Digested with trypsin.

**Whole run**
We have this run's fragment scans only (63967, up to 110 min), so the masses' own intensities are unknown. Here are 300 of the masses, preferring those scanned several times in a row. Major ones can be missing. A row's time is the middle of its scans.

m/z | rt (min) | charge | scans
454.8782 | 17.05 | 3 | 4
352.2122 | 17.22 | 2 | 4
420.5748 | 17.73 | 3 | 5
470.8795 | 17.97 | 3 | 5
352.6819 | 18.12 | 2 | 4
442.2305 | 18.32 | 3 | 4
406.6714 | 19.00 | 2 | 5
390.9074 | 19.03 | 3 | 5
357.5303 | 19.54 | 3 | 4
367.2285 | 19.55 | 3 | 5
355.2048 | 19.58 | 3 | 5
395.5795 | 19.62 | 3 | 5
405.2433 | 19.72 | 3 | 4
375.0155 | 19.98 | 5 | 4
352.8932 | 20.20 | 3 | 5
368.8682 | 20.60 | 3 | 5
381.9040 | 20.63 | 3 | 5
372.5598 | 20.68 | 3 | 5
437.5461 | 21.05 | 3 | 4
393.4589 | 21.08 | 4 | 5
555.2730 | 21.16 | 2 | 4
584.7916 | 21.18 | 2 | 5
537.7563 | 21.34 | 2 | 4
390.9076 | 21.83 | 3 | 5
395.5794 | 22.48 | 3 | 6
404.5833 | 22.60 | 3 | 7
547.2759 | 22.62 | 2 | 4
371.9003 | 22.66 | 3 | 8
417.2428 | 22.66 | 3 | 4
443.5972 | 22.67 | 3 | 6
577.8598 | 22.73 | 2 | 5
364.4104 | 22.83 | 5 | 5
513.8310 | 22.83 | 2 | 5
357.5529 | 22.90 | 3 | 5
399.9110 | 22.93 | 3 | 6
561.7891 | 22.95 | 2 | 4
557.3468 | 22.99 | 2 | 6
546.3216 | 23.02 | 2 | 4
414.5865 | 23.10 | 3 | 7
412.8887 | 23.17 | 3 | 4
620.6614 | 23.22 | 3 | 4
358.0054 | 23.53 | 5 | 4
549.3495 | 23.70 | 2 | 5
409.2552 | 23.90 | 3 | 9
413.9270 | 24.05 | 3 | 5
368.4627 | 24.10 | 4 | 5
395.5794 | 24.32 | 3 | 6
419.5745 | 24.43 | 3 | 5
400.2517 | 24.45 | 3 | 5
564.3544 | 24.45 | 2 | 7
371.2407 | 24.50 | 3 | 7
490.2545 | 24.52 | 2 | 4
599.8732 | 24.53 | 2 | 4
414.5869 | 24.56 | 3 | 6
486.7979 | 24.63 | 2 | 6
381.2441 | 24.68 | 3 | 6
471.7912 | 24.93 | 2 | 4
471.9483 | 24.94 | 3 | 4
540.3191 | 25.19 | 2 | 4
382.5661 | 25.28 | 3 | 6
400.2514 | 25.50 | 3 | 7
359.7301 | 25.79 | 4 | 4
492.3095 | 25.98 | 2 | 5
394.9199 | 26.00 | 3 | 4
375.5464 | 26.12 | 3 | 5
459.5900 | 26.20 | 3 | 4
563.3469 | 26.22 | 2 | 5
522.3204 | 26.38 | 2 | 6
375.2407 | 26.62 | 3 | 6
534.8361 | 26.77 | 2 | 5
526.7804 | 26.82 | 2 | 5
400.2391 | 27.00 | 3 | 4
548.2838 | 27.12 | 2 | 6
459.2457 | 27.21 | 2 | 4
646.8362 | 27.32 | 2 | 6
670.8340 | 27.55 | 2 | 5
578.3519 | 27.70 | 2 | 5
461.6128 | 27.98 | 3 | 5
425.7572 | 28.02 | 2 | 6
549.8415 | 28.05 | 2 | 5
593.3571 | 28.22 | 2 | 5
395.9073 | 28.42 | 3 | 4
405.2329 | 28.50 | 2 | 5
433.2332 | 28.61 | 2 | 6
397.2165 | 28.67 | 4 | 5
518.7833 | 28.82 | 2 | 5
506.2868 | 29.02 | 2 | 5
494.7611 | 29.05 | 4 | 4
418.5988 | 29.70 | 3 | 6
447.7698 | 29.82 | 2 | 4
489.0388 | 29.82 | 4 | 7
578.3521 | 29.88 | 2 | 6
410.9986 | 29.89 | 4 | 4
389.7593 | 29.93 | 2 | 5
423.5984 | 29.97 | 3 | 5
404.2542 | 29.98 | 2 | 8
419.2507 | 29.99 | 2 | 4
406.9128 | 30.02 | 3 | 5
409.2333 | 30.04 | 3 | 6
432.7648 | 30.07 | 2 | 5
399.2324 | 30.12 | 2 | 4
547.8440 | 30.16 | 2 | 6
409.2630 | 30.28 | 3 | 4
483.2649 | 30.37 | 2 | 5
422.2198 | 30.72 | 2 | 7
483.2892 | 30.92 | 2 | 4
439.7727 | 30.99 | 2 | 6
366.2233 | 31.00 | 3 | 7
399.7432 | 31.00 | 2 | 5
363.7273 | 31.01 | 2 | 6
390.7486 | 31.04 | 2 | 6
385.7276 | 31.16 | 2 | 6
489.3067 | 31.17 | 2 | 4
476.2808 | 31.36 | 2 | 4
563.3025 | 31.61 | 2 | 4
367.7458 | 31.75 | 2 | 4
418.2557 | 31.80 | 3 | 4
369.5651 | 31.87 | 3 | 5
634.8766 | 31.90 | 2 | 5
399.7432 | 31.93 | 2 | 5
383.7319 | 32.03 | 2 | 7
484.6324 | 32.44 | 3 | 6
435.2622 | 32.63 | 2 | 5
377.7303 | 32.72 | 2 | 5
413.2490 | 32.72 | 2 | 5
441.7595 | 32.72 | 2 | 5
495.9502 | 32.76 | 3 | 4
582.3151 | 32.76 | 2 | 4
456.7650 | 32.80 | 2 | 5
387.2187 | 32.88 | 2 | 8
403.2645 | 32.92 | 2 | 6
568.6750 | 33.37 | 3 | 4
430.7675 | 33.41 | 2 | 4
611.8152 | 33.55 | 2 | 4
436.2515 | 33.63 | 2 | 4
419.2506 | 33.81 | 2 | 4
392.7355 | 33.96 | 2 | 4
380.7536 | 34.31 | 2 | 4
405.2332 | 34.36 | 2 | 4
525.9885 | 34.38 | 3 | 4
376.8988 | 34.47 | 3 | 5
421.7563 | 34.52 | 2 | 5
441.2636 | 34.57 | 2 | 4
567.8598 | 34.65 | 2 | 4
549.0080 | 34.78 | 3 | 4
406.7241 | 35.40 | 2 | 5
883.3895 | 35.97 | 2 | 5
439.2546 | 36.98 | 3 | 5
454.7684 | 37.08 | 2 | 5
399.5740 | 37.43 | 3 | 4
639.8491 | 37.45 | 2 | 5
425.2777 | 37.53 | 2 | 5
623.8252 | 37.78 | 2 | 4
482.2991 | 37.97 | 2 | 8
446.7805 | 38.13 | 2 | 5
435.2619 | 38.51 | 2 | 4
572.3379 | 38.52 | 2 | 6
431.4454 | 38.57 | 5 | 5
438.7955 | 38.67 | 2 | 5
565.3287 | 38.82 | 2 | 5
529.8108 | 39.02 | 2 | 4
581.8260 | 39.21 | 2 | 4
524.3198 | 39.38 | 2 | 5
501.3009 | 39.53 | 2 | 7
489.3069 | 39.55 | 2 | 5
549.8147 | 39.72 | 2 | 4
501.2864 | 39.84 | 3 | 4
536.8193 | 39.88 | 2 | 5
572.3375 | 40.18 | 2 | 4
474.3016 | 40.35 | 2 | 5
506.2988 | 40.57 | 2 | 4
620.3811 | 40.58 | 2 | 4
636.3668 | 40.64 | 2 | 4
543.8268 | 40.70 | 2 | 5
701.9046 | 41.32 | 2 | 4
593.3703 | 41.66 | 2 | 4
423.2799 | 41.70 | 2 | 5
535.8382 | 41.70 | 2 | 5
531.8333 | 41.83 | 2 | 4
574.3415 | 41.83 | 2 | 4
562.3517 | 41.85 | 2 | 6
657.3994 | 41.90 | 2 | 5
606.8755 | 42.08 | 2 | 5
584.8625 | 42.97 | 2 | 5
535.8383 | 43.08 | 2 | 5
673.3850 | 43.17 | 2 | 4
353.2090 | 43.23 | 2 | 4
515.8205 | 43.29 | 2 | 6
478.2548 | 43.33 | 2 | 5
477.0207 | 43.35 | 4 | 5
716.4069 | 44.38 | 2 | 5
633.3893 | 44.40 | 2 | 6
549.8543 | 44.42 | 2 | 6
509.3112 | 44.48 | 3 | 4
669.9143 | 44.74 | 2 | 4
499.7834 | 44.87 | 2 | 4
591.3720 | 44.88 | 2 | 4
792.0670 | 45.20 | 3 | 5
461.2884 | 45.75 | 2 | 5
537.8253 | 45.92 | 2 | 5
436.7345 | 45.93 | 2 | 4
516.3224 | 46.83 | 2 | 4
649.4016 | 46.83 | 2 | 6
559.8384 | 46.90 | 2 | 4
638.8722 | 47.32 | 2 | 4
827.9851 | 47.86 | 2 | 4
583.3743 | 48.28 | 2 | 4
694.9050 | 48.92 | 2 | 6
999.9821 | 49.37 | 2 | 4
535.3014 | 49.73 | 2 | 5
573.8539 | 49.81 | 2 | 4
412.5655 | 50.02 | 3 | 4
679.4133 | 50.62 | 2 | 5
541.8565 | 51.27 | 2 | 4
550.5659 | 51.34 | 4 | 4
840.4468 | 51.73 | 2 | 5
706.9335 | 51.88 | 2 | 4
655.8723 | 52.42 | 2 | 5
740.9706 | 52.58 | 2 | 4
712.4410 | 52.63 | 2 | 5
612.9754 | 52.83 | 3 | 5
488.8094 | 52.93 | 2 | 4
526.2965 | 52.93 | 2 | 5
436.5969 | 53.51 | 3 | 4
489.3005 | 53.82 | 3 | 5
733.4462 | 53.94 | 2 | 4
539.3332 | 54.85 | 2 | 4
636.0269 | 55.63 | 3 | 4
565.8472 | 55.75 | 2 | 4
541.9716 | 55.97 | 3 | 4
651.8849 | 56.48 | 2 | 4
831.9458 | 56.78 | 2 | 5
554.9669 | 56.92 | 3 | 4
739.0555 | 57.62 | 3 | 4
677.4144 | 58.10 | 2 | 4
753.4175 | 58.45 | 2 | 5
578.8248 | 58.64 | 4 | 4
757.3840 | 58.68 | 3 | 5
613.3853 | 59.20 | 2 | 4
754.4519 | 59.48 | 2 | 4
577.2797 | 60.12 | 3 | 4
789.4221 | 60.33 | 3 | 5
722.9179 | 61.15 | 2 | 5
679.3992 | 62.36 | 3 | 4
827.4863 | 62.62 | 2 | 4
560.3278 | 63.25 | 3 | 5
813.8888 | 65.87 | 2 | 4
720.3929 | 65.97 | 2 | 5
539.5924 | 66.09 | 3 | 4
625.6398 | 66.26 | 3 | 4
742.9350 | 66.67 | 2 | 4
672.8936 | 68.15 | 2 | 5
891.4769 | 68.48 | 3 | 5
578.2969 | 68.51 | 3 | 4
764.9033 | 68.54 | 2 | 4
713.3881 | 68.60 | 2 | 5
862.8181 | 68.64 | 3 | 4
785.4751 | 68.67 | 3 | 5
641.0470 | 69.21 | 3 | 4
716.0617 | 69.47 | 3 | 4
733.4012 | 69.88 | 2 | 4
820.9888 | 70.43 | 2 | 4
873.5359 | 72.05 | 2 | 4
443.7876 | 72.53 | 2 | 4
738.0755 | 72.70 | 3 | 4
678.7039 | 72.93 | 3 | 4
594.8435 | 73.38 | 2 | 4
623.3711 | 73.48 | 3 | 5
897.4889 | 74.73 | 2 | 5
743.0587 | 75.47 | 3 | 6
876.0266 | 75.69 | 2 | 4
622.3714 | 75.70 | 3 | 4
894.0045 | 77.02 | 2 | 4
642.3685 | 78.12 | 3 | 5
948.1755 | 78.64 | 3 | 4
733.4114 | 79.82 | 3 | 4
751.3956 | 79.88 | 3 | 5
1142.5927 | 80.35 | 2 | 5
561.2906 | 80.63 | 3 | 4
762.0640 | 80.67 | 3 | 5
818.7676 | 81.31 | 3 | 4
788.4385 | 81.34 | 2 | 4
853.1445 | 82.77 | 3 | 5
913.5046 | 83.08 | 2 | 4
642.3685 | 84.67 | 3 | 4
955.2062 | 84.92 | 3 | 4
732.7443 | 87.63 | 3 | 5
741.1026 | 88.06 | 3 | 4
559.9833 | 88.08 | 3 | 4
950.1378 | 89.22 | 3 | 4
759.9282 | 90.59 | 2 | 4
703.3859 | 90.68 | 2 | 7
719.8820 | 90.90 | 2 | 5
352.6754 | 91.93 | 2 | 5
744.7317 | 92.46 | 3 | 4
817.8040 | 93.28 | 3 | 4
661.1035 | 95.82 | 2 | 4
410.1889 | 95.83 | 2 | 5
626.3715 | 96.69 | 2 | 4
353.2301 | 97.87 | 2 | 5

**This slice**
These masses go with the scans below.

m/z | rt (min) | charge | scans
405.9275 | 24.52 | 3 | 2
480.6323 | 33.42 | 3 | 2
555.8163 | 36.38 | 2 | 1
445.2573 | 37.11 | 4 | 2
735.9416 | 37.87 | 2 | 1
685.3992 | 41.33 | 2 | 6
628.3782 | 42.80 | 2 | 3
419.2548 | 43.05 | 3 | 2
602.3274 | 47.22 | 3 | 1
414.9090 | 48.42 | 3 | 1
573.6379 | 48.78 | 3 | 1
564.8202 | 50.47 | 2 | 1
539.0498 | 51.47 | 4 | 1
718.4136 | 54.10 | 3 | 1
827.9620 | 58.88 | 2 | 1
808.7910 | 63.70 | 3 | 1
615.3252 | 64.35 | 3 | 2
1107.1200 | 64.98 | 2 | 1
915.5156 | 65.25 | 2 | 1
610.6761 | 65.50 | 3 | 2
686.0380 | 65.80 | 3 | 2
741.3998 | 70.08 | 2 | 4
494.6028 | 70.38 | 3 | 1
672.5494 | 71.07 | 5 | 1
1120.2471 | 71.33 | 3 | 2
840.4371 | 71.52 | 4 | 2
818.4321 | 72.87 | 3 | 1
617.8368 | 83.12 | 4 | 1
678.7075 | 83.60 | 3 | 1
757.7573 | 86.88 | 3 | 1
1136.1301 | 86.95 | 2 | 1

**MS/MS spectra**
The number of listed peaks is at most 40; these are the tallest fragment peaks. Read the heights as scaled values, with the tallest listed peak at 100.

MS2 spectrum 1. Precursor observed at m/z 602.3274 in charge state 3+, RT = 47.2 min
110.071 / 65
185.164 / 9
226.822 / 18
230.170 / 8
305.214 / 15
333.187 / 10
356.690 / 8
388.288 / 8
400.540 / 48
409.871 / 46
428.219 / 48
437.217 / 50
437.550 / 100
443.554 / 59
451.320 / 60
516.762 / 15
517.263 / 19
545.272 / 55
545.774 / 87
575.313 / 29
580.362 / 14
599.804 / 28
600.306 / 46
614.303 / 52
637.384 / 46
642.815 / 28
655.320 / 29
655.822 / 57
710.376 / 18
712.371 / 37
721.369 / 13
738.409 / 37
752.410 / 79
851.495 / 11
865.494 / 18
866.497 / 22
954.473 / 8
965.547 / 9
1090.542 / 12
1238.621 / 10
Putative peptide: (+304.21)-YVGGGLNQHIESAR
Confidence: 0.99
Other possibilities: none found
Peaks accounted for: 110.071: H immonium; 305.214: intact tag; 333.187: y3; 356.690: y6++; 575.313: y5; 712.371: y6; 738.409: b5; 851.495: b6; 954.473: y8; 1238.621: y12

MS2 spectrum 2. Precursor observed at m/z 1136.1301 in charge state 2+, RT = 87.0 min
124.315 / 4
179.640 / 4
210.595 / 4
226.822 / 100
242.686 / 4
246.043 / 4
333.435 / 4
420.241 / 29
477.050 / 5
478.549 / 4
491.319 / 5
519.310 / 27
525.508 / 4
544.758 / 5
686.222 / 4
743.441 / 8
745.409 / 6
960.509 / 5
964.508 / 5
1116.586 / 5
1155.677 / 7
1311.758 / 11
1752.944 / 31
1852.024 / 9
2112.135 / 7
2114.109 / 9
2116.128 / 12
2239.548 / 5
Putative peptide: (+304.21)-DVPTNEGVLGEIALSSLPR
Confidence: 0.90
Other possibilities: none found
Peaks accounted for: 420.241: b1; 491.319: a2; 519.310: b2; 743.441: y7; 960.509: b6; 1116.586: b8; 1155.677: y11; 1311.758: y13; 1752.944: y17; 1852.024: y18

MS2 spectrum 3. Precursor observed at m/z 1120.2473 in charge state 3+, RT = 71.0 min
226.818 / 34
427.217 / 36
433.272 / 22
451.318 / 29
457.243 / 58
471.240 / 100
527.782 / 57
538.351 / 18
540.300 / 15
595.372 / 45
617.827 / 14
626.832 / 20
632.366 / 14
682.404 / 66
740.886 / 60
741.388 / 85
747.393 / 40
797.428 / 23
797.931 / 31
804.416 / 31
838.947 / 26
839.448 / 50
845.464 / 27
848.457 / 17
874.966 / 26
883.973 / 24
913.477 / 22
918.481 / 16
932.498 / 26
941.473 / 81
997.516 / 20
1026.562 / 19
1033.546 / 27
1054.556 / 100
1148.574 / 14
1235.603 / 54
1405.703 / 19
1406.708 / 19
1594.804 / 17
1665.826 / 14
Putative peptide: (+304.21)-QAQDGHLPTLDLTASTGISDTSYSGSK(+304.21)
Confidence: 0.99
Other possibilities: none found
Peaks accounted for: 427.217: int. PTLD; 433.272: b1; 451.318: y1; 471.240: b6++; 527.782: b7++; 538.351: y2; 540.300: int. PTLDL; 595.372: y3; 617.827: b9-H2O++; 626.832: b9++; 632.366: b3; 682.404: y4; 740.886: b11++; 741.388: b11++ 13C; 747.393: b4; 797.428: b12++; 797.931: b12++ 13C; 804.416: b5; 838.947: b13-H2O++; 839.448: b13-H2O++ 13C; 845.464: y5; 874.966: b14-NH3++; 913.477: a6; 918.481: b15-NH3++; 932.498: y6; 941.473: b6; 1026.562: a7; 1033.546: y7; 1054.556: b7; 1148.574: y8; 1235.603: y9; 1405.703: y11; 1406.708: y11 13C

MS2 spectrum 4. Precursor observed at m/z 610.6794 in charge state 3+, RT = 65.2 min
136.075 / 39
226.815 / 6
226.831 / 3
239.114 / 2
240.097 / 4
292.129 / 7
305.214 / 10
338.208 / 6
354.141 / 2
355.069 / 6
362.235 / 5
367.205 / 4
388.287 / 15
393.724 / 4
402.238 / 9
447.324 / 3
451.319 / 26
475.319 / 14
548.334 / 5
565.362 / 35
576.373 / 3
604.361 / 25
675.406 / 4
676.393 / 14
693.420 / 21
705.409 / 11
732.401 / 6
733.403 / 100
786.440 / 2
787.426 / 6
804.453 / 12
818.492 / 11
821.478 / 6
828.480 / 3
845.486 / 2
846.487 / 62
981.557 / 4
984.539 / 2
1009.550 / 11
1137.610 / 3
Putative peptide: (+304.21)-GLEELYQQNK(+304.21)
Confidence: 0.99
Other possibilities: none found
Peaks accounted for: 136.075: Y immonium; 292.129: int. YQ; 305.214: intact tag; 362.235: b1; 447.324: a2; 451.319: y1; 475.319: b2; 548.334: y2-NH3; 565.362: y2; 604.361: b3; 675.406: y3-H2O; 676.393: y3-NH3; 693.420: y3; 705.409: a4; 733.403: b4; 804.453: y4-NH3; 818.492: a5; 821.478: y4; 828.480: b5-H2O; 846.487: b5; 981.557: a6; 984.539: y5; 1009.550: b6; 1137.610: b7

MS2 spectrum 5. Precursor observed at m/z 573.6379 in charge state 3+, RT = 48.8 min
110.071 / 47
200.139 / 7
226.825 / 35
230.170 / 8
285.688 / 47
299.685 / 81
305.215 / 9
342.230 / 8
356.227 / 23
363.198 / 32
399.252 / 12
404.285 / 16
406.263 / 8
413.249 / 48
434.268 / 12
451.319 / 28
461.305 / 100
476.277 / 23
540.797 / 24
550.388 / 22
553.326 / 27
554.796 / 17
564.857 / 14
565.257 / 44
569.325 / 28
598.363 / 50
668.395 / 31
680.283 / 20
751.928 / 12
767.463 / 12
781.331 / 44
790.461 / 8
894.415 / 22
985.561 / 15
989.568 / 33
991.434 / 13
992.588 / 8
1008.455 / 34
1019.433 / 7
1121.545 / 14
Putative peptide: (+304.21)-VGHLNLTDSDTSR
Confidence: 0.99
Other possibilities: none found
Peaks accounted for: 110.071: H immonium; 299.685: b3++; 305.215: intact tag; 356.227: b4++; 363.198: y3; 404.285: b1; 413.249: b5++; 461.305: b2; 565.257: y5; 598.363: b3; 680.283: y6; 781.331: y7; 894.415: y8; 991.434: y9-NH3; 1008.455: y9; 1121.545: y10

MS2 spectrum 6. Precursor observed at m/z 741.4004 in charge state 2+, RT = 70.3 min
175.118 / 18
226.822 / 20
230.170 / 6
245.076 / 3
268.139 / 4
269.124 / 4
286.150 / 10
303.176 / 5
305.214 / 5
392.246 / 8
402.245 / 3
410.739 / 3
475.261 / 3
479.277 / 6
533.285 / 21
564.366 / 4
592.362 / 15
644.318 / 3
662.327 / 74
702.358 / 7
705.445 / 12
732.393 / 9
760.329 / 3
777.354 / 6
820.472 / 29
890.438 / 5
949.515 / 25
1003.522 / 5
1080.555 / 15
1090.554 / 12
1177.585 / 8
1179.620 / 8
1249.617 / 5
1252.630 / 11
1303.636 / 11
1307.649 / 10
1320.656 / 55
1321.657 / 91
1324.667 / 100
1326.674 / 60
Putative peptide: (+304.21)-SSLIDEMVQR
Confidence: 0.99
Other possibilities: none found
Peaks accounted for: 175.118: y1; 245.076: int. DE; 286.150: y2-NH3; 303.176: y2; 305.214: intact tag; 392.246: b1; 402.245: y3; 479.277: b2; 533.285: y4; 564.366: a3; 592.362: b3; 644.318: y5-H2O; 662.327: y5; 705.445: b4; 732.393: prec-H2O++; 760.329: y6-NH3; 777.354: y6; 820.472: b5; 890.438: y7; 949.515: b6; 1003.522: y8; 1080.555: b7; 1090.554: y9; 1179.620: b8

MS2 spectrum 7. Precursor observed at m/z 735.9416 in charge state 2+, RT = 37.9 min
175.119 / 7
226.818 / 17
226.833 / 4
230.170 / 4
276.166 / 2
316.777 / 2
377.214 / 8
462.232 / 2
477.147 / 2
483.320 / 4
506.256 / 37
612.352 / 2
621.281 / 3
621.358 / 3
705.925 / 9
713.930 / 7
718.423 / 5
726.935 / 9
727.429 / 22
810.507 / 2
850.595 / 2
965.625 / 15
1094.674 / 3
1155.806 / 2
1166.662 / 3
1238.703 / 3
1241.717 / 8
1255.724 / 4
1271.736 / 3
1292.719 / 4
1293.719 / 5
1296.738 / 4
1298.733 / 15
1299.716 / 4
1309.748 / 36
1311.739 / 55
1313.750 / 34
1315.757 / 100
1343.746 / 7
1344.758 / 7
Putative peptide: (+304.21)-K(+304.21)LDETTR
Confidence: 0.99
Other possibilities: none found
Peaks accounted for: 175.119: y1; 276.166: y2; 377.214: y3; 506.256: y4; 621.281: y5; 726.935: prec-H2O++; 727.429: prec-NH3++; 850.595: b2; 965.625: b3; 1094.674: b4

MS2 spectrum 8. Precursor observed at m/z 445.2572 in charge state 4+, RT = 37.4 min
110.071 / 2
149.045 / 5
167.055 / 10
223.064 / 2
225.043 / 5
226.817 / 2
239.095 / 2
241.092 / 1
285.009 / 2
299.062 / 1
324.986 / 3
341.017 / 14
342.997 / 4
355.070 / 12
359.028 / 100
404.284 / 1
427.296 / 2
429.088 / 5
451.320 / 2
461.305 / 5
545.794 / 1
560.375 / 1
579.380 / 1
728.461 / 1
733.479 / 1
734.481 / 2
Putative peptide: (+304.21)-VGVQN(+0.98)GTTHQK(+304.21)
Confidence: 0.50
Other possibilities: something else (0.50)
Peaks accounted for: 110.071: H immonium; 404.284: b1; 451.320: y1; 461.305: b2; 545.794: y7++; 560.375: b3; 579.380: y2

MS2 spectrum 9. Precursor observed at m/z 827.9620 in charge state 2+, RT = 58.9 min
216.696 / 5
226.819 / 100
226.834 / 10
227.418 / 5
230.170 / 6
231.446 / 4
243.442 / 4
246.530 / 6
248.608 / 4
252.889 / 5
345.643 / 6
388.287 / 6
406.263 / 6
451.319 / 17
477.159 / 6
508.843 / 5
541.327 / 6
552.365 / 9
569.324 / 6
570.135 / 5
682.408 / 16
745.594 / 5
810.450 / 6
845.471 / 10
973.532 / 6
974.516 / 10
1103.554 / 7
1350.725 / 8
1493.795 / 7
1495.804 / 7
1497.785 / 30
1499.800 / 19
Putative peptide: (+304.21)-TYLYQ(+0.98)ETK(+304.21)
Confidence: 0.98
Other possibilities: none found
Peaks accounted for: 406.263: b1; 451.319: y1; 541.327: a2; 552.365: y2; 569.324: b2; 682.408: b3; 810.450: y4; 845.471: b4; 974.516: b5; 1103.554: b6

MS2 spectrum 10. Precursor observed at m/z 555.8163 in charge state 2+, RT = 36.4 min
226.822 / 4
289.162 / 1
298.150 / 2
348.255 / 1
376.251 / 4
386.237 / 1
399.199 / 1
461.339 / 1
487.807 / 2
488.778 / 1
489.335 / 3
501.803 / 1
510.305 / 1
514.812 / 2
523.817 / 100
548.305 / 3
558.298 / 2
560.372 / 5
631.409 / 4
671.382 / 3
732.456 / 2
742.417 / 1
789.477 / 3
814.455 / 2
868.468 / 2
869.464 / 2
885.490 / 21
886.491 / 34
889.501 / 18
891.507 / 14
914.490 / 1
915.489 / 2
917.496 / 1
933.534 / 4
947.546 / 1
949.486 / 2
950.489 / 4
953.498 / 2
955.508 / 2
Putative peptide: (+304.21)-ALAATGM(+15.99)R
Confidence: 0.90
Other possibilities: none found
Peaks accounted for: 348.255: a1; 376.251: b1; 461.339: a2; 489.335: b2; 523.817: prec-CH4SO++; 558.298: y6-CH4SO; 560.372: b3; 631.409: b4; 671.382: y7-CH4SO; 732.456: b5; 789.477: b6

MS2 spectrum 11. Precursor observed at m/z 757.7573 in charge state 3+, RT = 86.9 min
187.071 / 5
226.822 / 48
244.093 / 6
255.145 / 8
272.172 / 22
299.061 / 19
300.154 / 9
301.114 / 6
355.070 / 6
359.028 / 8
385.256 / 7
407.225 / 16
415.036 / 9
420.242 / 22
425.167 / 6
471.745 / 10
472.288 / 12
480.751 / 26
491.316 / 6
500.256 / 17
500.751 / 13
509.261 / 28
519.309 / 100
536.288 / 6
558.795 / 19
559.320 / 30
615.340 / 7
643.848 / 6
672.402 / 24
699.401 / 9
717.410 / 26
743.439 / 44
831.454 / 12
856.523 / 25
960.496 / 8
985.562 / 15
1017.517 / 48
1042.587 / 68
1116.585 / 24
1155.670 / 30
The same neutral mass as scan 2, at another charge and at about the same time. Recurring here: scan 2's b1, b2, b6, b8, y7 and y11.
Putative peptide: (+304.21)-DVPTNEGVLGEIALSSLPR
Confidence: 0.99
Other possibilities: none found
Peaks accounted for: 187.071: int. EG; 244.093: int. NE; 255.145: y2-NH3; 272.172: y2; 300.154: int. LGE; 301.114: int. NEG; 385.256: y3; 420.242: b1; 472.288: y4; 491.316: a2; 519.309: b2; 559.320: y5; 672.402: y6; 699.401: b4-H2O; 717.410: b4; 743.439: y7; 831.454: b5; 856.523: y8; 960.496: b6; 985.562: y9; 1017.517: b7; 1042.587: y10; 1116.585: b8; 1155.670: y11

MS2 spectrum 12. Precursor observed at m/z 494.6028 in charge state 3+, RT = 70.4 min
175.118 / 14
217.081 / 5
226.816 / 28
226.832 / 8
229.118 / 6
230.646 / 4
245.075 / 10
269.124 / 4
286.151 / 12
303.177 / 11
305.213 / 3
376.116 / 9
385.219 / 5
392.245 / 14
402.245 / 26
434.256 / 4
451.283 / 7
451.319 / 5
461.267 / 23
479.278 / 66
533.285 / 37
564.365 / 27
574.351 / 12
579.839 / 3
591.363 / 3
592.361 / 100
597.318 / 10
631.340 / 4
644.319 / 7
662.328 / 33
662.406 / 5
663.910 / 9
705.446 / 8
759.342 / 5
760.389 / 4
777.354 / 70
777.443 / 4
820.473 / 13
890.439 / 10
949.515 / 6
Same neutral mass as scan 6, in a different charge state and at about the same time. Recurring here: that scan's b6, y1, y2, y3, y4, y5, y6 and y7.
Putative peptide: (+304.21)-SSLIDEMVQR
Confidence: 0.99
Other possibilities: none found
Peaks accounted for: 175.118: y1; 217.081: int. DE-CO; 229.118: int. ID; 245.075: int. DE; 286.151: y2-NH3; 303.177: y2; 305.213: intact tag; 376.116: int. DEM; 385.219: y3-NH3; 392.245: b1; 402.245: y3; 451.283: a2; 461.267: b2-H2O; 479.278: b2; 533.285: y4; 564.365: a3; 574.351: b3-H2O; 592.361: b3; 644.319: y5-H2O; 662.328: y5; 705.446: b4; 759.342: y6-H2O; 777.354: y6; 820.473: b5; 890.439: y7; 949.515: b6

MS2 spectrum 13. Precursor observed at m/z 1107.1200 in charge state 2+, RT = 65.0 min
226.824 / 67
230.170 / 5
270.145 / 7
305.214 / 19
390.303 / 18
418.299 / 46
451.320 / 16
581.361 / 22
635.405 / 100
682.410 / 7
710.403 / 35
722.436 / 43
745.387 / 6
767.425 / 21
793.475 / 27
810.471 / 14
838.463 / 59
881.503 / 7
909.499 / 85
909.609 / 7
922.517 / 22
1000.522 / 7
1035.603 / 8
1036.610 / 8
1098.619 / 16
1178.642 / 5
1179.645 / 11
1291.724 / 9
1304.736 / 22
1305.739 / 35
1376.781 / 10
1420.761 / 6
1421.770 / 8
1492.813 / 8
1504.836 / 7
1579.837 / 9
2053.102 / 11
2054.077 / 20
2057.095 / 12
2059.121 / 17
Putative peptide: (+304.21)-LYEGAAPTAIEASPSK(+304.21)
Confidence: 0.99
Other possibilities: none found
Peaks accounted for: 270.145: int. APT; 305.214: intact tag; 390.303: a1; 418.299: b1; 451.320: y1; 581.361: b2; 635.405: y3; 682.410: a3; 710.403: b3; 722.436: y4; 767.425: b4; 793.475: y5; 810.471: a5; 838.463: b5; 881.503: a6; 909.499: b6; 922.517: y6; 1035.603: y7; 1036.610: y7 13C; 1178.642: b9; 1291.724: b10; 1304.736: y10; 1305.739: y10 13C; 1420.761: b11; 1421.770: b11 13C

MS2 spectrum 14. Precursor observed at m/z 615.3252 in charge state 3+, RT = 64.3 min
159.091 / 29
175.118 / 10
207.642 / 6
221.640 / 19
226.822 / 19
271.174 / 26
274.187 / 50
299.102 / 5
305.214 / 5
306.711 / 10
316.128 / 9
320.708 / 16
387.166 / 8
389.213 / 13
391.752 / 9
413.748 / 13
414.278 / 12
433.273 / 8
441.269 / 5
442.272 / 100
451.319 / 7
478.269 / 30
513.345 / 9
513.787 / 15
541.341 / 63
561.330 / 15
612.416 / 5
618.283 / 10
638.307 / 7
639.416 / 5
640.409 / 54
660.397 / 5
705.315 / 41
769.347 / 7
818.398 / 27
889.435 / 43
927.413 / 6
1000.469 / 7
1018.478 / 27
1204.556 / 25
Putative peptide: (+304.21)-HVVWEALSNDDVR
Confidence: 0.99
Other possibilities: none found
Peaks accounted for: 159.091: W immonium; 175.118: y1; 221.640: b1++; 271.174: b2++; 274.187: y2; 305.214: intact tag; 316.128: int. WE; 320.708: b3++; 387.166: int. WEA; 389.213: y3; 413.748: b4++; 414.278: a1; 442.272: b1; 478.269: b5++; 513.345: a2; 513.787: b6++; 541.341: b2; 612.416: a3; 618.283: y5; 640.409: b3; 705.315: y6; 818.398: y7; 889.435: y8; 1000.469: y9-H2O; 1018.478: y9; 1204.556: y10
Probable co-eluting peptide: (+304.21)-QQVEGASAMGQMFR, 3+, precursor 615.31. Ions: 561.330: b2; 638.307: y5; 660.397: b3; 769.347: y6; 927.413: y8

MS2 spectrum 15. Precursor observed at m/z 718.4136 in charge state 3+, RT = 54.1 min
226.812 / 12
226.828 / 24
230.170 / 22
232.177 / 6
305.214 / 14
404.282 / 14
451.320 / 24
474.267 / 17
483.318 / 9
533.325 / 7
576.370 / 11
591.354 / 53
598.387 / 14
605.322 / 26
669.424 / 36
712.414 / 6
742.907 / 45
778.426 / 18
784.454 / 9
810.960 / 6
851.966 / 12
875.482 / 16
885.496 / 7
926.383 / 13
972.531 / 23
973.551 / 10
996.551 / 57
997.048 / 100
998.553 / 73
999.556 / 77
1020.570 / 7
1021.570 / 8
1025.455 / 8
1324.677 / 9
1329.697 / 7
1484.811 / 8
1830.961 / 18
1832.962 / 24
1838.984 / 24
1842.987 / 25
Putative peptide: (+304.21)-VEK(+304.21)TDSTDAFK(+304.21)
Confidence: 0.99
Other possibilities: none found
Peaks accounted for: 305.214: intact tag; 404.282: b1; 451.320: y1; 483.318: b3++; 533.325: b2; 591.354: b5++; 598.387: y2; 669.424: y3; 712.414: prec-H2O+++; 742.907: b8++; 778.426: b9++; 784.454: y4; 810.960: y9++; 851.966: b10++; 875.482: y10++; 885.496: y5; 972.531: y6; 1484.811: b8

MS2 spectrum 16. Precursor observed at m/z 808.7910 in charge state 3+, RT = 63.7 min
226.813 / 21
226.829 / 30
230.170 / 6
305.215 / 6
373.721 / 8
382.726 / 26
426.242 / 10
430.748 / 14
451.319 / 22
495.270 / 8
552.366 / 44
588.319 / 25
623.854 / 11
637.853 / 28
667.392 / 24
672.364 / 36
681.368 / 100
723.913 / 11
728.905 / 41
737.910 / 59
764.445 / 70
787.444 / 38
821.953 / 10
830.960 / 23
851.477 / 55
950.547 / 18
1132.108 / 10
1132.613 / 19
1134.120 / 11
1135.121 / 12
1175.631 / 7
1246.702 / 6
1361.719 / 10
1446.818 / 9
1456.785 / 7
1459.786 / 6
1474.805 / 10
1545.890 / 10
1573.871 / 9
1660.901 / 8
Putative peptide: (+304.21)-NLRGDEVSVSLVSPDTK(+304.21)
Confidence: 0.99
Other possibilities: none found
Peaks accounted for: 305.215: intact tag; 373.721: y4-H2O++; 382.726: y4++; 426.242: y5++; 430.748: b5++; 451.319: y1; 495.270: b6++; 552.366: y2; 588.319: b8++; 637.853: b9++; 667.392: y3; 672.364: b10-H2O++; 681.368: b10++; 728.905: b11-H2O++; 737.910: b11++; 764.445: y4; 787.444: b12++; 821.953: b13-H2O++; 830.960: b13++; 851.477: y5; 950.547: y6; 1175.631: b8; 1361.719: b10; 1446.818: a11; 1474.805: b11; 1545.890: a12; 1573.871: b12; 1660.901: b13

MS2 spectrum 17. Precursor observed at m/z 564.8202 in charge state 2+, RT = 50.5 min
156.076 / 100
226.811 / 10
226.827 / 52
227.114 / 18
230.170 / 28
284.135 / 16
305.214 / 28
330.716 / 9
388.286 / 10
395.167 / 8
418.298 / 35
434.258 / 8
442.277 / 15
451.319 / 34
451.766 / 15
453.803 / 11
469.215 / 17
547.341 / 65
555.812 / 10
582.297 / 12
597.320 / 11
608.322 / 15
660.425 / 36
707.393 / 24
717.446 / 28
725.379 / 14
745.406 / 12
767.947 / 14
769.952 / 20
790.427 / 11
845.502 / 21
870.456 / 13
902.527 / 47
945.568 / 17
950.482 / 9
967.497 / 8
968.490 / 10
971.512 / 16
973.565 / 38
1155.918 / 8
Putative peptide: (+304.21)-LELGQGAH
Confidence: 0.99
Other possibilities: none found
Peaks accounted for: 156.076: y1; 227.114: y2; 284.135: y3; 305.214: intact tag; 395.167: y4-NH3; 418.298: b1; 469.215: y5; 547.341: b2; 555.812: prec-H2O++; 582.297: y6; 660.425: b3; 717.446: b4; 845.502: b5; 902.527: b6; 945.568: a7; 973.565: b7

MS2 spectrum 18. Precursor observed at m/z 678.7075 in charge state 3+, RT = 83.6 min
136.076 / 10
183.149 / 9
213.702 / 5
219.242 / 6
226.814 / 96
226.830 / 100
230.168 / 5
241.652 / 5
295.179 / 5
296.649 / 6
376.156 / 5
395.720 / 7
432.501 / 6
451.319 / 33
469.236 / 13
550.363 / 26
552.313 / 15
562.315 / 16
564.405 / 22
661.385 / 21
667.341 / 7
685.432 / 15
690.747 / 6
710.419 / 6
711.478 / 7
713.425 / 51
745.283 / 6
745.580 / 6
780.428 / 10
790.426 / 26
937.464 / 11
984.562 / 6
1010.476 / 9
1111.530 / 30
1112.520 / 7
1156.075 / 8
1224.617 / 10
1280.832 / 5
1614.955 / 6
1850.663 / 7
Putative peptide: (+304.21)-GAEVEM(+15.99)LSADFLK(+304.21)
Confidence: 0.99
Other possibilities: none found
Peaks accounted for: 376.156: int. VEM(+15.99); 451.319: y1; 562.315: b3; 564.405: y2; 661.385: b4; 711.478: y3; 790.426: b5; 937.464: b6; 984.562: y6

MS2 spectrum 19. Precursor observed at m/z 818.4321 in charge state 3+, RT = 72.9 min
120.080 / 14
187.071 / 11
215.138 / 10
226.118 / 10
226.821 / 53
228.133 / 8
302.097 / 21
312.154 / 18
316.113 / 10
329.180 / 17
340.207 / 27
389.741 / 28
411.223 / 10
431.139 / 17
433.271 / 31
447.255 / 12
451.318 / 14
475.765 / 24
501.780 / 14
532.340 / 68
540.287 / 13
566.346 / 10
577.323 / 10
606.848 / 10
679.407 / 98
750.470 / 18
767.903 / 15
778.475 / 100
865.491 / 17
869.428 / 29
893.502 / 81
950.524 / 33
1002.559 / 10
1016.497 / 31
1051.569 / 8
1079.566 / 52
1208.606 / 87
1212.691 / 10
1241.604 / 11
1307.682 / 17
Putative peptide: (+304.21)-TGNYEFPQPLHDALDK(+304.21)
Confidence: 0.90
Other possibilities: none found
Peaks accounted for: 120.080: F immonium; 451.318: y1; 501.780: y6++; 566.346: y2; 577.323: b3; 606.848: y8++; 750.470: y4; 865.491: y5; 869.428: b5; 1002.559: y6; 1016.497: b6; 1212.691: y8; 1241.604: b8

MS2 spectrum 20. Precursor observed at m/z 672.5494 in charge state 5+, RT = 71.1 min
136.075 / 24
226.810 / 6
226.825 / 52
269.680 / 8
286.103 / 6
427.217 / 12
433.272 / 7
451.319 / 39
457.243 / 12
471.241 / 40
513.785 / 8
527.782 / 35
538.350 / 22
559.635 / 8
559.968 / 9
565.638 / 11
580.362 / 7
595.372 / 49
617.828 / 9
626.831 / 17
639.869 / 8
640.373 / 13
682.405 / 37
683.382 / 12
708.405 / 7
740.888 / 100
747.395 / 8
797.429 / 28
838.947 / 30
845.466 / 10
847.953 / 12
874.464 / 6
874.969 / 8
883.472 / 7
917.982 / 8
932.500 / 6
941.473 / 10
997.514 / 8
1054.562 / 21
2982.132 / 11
The same neutral mass as scan 3, in a different charge state and at about the same time. Recurring here: that scan's b11++, b12++, y1, y2, y3, y4, y5 and y6.
Putative peptide: (+304.21)-QAQDGHLPTLDLTASTGISDTSYSGSK(+304.21)
Confidence: 0.99
Other possibilities: none found
Peaks accounted for: 136.075: Y immonium; 269.680: y2++; 427.217: int. PTLD; 433.272: b1; 451.319: y1; 471.241: b6++; 527.782: b7++; 538.350: y2; 595.372: y3; 617.828: b9-H2O++; 626.831: b9++; 682.405: y4; 740.888: b11++; 747.395: b4; 797.429: b12++; 838.947: b13-H2O++; 845.466: y5; 847.953: b13++; 874.464: b14-H2O++; 874.969: b14-H2O++ 13C; 883.472: b14++; 917.982: b15-H2O++; 932.500: y6; 941.473: b6; 1054.562: b7

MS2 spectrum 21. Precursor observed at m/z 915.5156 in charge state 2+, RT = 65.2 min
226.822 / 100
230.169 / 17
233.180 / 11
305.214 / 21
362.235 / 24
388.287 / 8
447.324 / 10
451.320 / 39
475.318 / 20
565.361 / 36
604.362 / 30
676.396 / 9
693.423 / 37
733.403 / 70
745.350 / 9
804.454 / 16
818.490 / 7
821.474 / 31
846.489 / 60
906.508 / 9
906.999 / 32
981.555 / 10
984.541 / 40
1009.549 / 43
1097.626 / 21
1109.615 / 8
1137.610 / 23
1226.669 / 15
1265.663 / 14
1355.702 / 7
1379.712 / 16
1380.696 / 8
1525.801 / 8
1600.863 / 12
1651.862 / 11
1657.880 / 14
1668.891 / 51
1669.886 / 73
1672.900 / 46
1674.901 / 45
Same neutral mass as scan 4, at another charge and at about the same time. The peaks in common include scan 4's b5, b6, b7, y1, y2, y3, y4 and y5.
Putative peptide: (+304.21)-GLEELYQQNK(+304.21)
Confidence: 0.99
Other possibilities: none found
Peaks accounted for: 305.214: intact tag; 362.235: b1; 447.324: a2; 451.320: y1; 475.318: b2; 565.361: y2; 604.362: b3; 676.396: y3-NH3; 693.423: y3; 733.403: b4; 804.454: y4-NH3; 818.490: a5; 821.474: y4; 846.489: b5; 906.508: prec-H2O++; 906.999: prec-NH3++; 981.555: a6; 984.541: y5; 1009.549: b6; 1097.626: y6; 1109.615: a7; 1137.610: b7; 1226.669: y7; 1265.663: b8; 1355.702: y8; 1379.712: b9

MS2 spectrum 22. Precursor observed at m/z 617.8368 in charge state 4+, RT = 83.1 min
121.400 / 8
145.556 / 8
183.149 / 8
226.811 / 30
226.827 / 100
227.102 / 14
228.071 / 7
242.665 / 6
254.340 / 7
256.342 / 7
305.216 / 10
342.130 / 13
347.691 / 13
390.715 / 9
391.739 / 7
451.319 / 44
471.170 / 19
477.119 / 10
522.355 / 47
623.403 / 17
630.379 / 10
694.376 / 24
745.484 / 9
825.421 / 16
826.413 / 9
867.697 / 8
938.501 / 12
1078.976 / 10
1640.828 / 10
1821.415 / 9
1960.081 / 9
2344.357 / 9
Putative peptide: (+304.21)-IM(+15.99)EMLNIPEDEPITAK(+304.21)
Confidence: 0.90
Other possibilities: none found
Peaks accounted for: 305.216: intact tag; 342.130: int. PED; 451.319: y1; 471.170: int. PEDE; 522.355: y2; 623.403: y3; 630.379: b3-CH4SO; 694.376: b3; 825.421: b4; 938.501: b5

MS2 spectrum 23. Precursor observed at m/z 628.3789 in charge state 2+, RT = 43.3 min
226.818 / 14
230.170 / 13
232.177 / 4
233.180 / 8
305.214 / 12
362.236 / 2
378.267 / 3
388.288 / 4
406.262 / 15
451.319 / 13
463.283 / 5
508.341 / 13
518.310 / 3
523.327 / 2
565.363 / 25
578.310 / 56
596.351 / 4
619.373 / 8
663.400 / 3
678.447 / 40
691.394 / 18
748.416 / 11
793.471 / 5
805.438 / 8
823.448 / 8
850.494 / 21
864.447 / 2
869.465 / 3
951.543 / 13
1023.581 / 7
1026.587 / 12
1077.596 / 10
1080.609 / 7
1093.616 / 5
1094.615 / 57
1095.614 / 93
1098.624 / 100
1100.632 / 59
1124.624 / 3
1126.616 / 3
Putative peptide: (+304.21)-TGDLGGK(+304.21)
Confidence: 0.99
Other possibilities: none found
Peaks accounted for: 305.214: intact tag; 378.267: a1; 406.262: b1; 451.319: y1; 463.283: b2; 508.341: y2; 565.363: y3; 578.310: b3; 619.373: prec-H2O++; 663.400: a4; 678.447: y4; 691.394: b4; 748.416: b5; 793.471: y5; 805.438: b6; 850.494: y6

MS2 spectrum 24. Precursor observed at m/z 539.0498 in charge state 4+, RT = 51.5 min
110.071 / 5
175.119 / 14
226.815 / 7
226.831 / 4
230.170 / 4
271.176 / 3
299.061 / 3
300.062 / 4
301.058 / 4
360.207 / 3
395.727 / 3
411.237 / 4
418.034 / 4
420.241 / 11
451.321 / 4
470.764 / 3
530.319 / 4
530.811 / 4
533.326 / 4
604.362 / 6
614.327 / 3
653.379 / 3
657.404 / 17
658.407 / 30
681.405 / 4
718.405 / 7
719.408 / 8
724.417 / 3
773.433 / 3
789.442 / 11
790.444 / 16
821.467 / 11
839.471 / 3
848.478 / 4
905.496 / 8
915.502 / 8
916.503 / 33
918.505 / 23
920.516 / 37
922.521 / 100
Putative peptide: TGIRPVGTGWAVHPADSK(+304.21)
Confidence: 0.90
Other possibilities: none found
Peaks accounted for: 110.071: H immonium; 411.237: y5++; 420.241: b9++; 451.321: y1; 470.764: y6-H2O++; 653.379: y3; 681.405: b7; 724.417: y4; 821.467: y5; 839.471: b9

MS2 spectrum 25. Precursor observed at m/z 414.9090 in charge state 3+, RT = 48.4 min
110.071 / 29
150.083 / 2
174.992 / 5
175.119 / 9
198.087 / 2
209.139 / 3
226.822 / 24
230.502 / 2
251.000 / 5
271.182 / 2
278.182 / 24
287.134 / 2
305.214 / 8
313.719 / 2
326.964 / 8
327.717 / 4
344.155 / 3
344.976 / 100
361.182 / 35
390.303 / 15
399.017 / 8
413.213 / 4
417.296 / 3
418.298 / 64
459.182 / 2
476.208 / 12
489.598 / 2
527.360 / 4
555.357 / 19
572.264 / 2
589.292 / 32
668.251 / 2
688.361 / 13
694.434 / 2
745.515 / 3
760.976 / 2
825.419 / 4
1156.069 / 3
Putative peptide: (+304.21)-IHVLDGER
Confidence: 0.99
Other possibilities: none found
Peaks accounted for: 110.071: H immonium; 175.119: y1; 278.182: b2++; 287.134: y2-NH3; 305.214: intact tag; 327.717: b3++; 344.155: y3-NH3; 361.182: y3; 390.303: a1; 413.213: y7++; 418.298: b1; 459.182: y4-NH3; 476.208: y4; 527.360: a2; 555.357: b2; 572.264: y5-NH3; 589.292: y5; 688.361: y6; 825.419: y7

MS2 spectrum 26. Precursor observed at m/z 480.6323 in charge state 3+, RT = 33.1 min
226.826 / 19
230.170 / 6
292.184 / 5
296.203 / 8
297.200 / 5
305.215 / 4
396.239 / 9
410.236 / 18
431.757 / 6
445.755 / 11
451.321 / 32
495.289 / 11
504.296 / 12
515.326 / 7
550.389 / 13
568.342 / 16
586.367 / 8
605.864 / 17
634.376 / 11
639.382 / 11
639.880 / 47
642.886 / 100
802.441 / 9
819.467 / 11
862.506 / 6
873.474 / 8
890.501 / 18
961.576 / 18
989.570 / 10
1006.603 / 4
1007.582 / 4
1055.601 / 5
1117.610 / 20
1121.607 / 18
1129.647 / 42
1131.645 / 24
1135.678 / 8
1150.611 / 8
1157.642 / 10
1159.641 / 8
Putative peptide: (+304.21)-RAASEAVK(+304.21)
Confidence: 0.90
Other possibilities: none found
Peaks accounted for: 305.215: intact tag; 410.236: b5++; 445.755: b6++; 451.321: y1; 495.289: b7++; 515.326: b2-NH3; 550.389: y2; 586.367: b3-NH3; 802.441: b5-NH3; 819.467: b5; 862.506: a6; 873.474: b6-NH3; 890.501: b6; 961.576: a7; 989.570: b7

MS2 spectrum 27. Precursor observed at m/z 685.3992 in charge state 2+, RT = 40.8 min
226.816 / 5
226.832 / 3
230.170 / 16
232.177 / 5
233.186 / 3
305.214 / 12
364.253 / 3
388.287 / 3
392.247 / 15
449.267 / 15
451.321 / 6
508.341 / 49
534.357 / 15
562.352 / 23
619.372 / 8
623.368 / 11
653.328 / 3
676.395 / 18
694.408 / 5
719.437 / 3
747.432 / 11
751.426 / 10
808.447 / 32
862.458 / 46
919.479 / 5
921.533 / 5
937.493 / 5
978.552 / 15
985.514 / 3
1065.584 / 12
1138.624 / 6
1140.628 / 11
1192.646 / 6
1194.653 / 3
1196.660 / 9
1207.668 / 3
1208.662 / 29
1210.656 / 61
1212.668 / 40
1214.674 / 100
Putative peptide: (+304.21)-SGIGGADGK(+304.21)
Confidence: 0.99
Other possibilities: none found
Peaks accounted for: 305.214: intact tag; 364.253: a1; 392.247: b1; 449.267: b2; 451.321: y1; 508.341: y2; 534.357: a3; 562.352: b3; 619.372: b4; 623.368: y3; 676.395: b5; 694.408: y4; 719.437: a6; 747.432: b6; 751.426: y5; 808.447: y6; 862.458: b7; 919.479: b8; 921.533: y7; 978.552: y8

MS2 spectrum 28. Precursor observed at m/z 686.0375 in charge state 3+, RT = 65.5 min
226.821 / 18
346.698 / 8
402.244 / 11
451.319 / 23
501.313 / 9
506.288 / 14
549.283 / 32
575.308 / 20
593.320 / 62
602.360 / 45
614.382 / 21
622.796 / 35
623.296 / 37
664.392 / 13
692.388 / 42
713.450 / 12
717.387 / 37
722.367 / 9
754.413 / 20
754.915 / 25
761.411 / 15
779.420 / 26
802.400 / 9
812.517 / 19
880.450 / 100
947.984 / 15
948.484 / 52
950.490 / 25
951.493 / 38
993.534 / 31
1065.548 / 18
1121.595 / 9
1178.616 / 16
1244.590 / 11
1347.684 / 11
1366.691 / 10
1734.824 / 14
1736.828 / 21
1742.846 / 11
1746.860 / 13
Putative peptide: (+304.21)-EDNRYFDVVYK(+304.21)
Confidence: 0.99
Other possibilities: none found
Peaks accounted for: 451.319: y1; 549.283: b2; 614.382: y2; 622.796: b7++; 623.296: b7++ 13C; 713.450: y3; 754.413: y9++; 754.915: y9++ 13C; 802.400: b4-NH3; 812.517: y4; 1244.590: b7
Probable co-eluting peptide: (+304.21)-SNSVSTGQIYDTVLNR, 3+, precursor 686.70. Ions: 402.244: y3; 501.313: y4; 506.288: b2; 593.320: b3; 602.360: y5; 692.388: b4; 717.387: y6; 779.420: b5; 880.450: y7; 993.534: y8; 1065.548: b8; 1121.595: y9; 1178.616: y10; 1366.691: y12

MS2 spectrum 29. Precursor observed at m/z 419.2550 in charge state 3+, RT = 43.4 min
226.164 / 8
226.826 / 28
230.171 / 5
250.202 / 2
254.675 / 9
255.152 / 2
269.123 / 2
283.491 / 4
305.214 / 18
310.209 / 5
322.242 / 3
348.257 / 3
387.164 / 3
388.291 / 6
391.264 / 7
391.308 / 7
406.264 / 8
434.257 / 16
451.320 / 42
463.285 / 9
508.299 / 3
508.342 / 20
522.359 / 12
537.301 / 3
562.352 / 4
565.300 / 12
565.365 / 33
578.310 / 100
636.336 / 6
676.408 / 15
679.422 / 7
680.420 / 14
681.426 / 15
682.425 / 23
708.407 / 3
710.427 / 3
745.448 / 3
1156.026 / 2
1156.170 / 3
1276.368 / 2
Same neutral mass as scan 23, in a different charge state and at about the same time. The peaks in common include that scan's b1, b2, b3, y1, y2 and y3.
Putative peptide: (+304.21)-TGDLGGK(+304.21)
Confidence: 0.95
Other possibilities: none found
Peaks accounted for: 226.164: y1++; 254.675: y2++; 305.214: intact tag; 406.264: b1; 451.320: y1; 463.285: b2; 508.342: y2; 565.365: y3; 578.310: b3

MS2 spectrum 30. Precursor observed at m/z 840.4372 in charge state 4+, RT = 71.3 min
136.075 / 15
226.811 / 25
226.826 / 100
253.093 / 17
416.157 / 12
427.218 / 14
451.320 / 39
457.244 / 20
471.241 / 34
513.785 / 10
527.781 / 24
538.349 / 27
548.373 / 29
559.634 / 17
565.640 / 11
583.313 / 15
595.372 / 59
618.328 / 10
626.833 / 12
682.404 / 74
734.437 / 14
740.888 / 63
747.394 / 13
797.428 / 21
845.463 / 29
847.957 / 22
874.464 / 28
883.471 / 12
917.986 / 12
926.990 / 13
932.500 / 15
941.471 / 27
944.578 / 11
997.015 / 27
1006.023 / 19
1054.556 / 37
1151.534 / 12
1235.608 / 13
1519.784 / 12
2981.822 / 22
Same neutral mass as scan 3, in a different charge state and at about the same time. The peaks in common include scan 3's b12++, y1, y2, y3, y4, y5, y6 and y9.
Putative peptide: (+304.21)-QAQDGHLPTLDLTASTGISDTSYSGSK(+304.21)
Confidence: 0.99
Other possibilities: none found
Peaks accounted for: 136.075: Y immonium; 427.218: int. PTLD; 451.320: y1; 471.241: b6++; 527.781: b7++; 538.349: y2; 595.372: y3; 626.833: b9++; 682.404: y4; 740.888: b11++; 747.394: b4; 797.428: b12++; 845.463: y5; 847.957: b13++; 874.464: b14-H2O++; 883.471: b14++; 917.986: b15-H2O++; 926.990: b15++; 932.500: y6; 941.471: b6; 997.015: b17-H2O++; 1006.023: b17++; 1054.556: b7; 1235.608: y9

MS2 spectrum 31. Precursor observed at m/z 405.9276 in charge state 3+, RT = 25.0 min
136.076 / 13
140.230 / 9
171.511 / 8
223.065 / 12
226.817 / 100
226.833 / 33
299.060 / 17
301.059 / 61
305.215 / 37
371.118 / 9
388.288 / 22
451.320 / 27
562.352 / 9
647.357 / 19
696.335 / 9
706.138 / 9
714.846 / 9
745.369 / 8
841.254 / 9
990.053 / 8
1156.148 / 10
Putative peptide: none found

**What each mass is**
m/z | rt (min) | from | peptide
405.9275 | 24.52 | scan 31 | unknown
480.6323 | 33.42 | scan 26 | (+304.21)-RAASEAVK(+304.21)
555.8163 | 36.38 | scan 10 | (+304.21)-ALAATGM(+15.99)R
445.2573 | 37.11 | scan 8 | (+304.21)-VGVQN(+0.98)GTTHQK(+304.21) (uncertain)
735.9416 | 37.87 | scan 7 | (+304.21)-K(+304.21)LDETTR
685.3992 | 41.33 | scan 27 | (+304.21)-SGIGGADGK(+304.21)
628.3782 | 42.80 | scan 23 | (+304.21)-TGDLGGK(+304.21)
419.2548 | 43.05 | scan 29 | (+304.21)-TGDLGGK(+304.21)
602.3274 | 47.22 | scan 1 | (+304.21)-YVGGGLNQHIESAR
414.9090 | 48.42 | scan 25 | (+304.21)-IHVLDGER
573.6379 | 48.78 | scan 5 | (+304.21)-VGHLNLTDSDTSR
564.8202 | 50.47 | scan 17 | (+304.21)-LELGQGAH
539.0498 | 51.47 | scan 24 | TGIRPVGTGWAVHPADSK(+304.21)
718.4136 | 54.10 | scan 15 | (+304.21)-VEK(+304.21)TDSTDAFK(+304.21)
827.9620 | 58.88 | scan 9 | (+304.21)-TYLYQ(+0.98)ETK(+304.21)
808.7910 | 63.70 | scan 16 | (+304.21)-NLRGDEVSVSLVSPDTK(+304.21)
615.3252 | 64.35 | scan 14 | (+304.21)-HVVWEALSNDDVR
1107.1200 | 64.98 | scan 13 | (+304.21)-LYEGAAPTAIEASPSK(+304.21)
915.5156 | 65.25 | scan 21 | (+304.21)-GLEELYQQNK(+304.21)
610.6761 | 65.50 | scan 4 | (+304.21)-GLEELYQQNK(+304.21)
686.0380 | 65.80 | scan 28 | (+304.21)-EDNRYFDVVYK(+304.21)
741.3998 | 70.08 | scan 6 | (+304.21)-SSLIDEMVQR
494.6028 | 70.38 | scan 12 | (+304.21)-SSLIDEMVQR
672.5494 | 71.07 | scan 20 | (+304.21)-QAQDGHLPTLDLTASTGISDTSYSGSK(+304.21)
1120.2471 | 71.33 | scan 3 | (+304.21)-QAQDGHLPTLDLTASTGISDTSYSGSK(+304.21)
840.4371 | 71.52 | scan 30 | (+304.21)-QAQDGHLPTLDLTASTGISDTSYSGSK(+304.21)
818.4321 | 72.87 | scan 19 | (+304.21)-TGNYEFPQPLHDALDK(+304.21)
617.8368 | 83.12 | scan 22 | (+304.21)-IM(+15.99)EMLNIPEDEPITAK(+304.21)
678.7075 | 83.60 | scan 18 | (+304.21)-GAEVEM(+15.99)LSADFLK(+304.21)
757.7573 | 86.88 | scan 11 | (+304.21)-DVPTNEGVLGEIALSSLPR
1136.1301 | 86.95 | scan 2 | (+304.21)-DVPTNEGVLGEIALSSLPR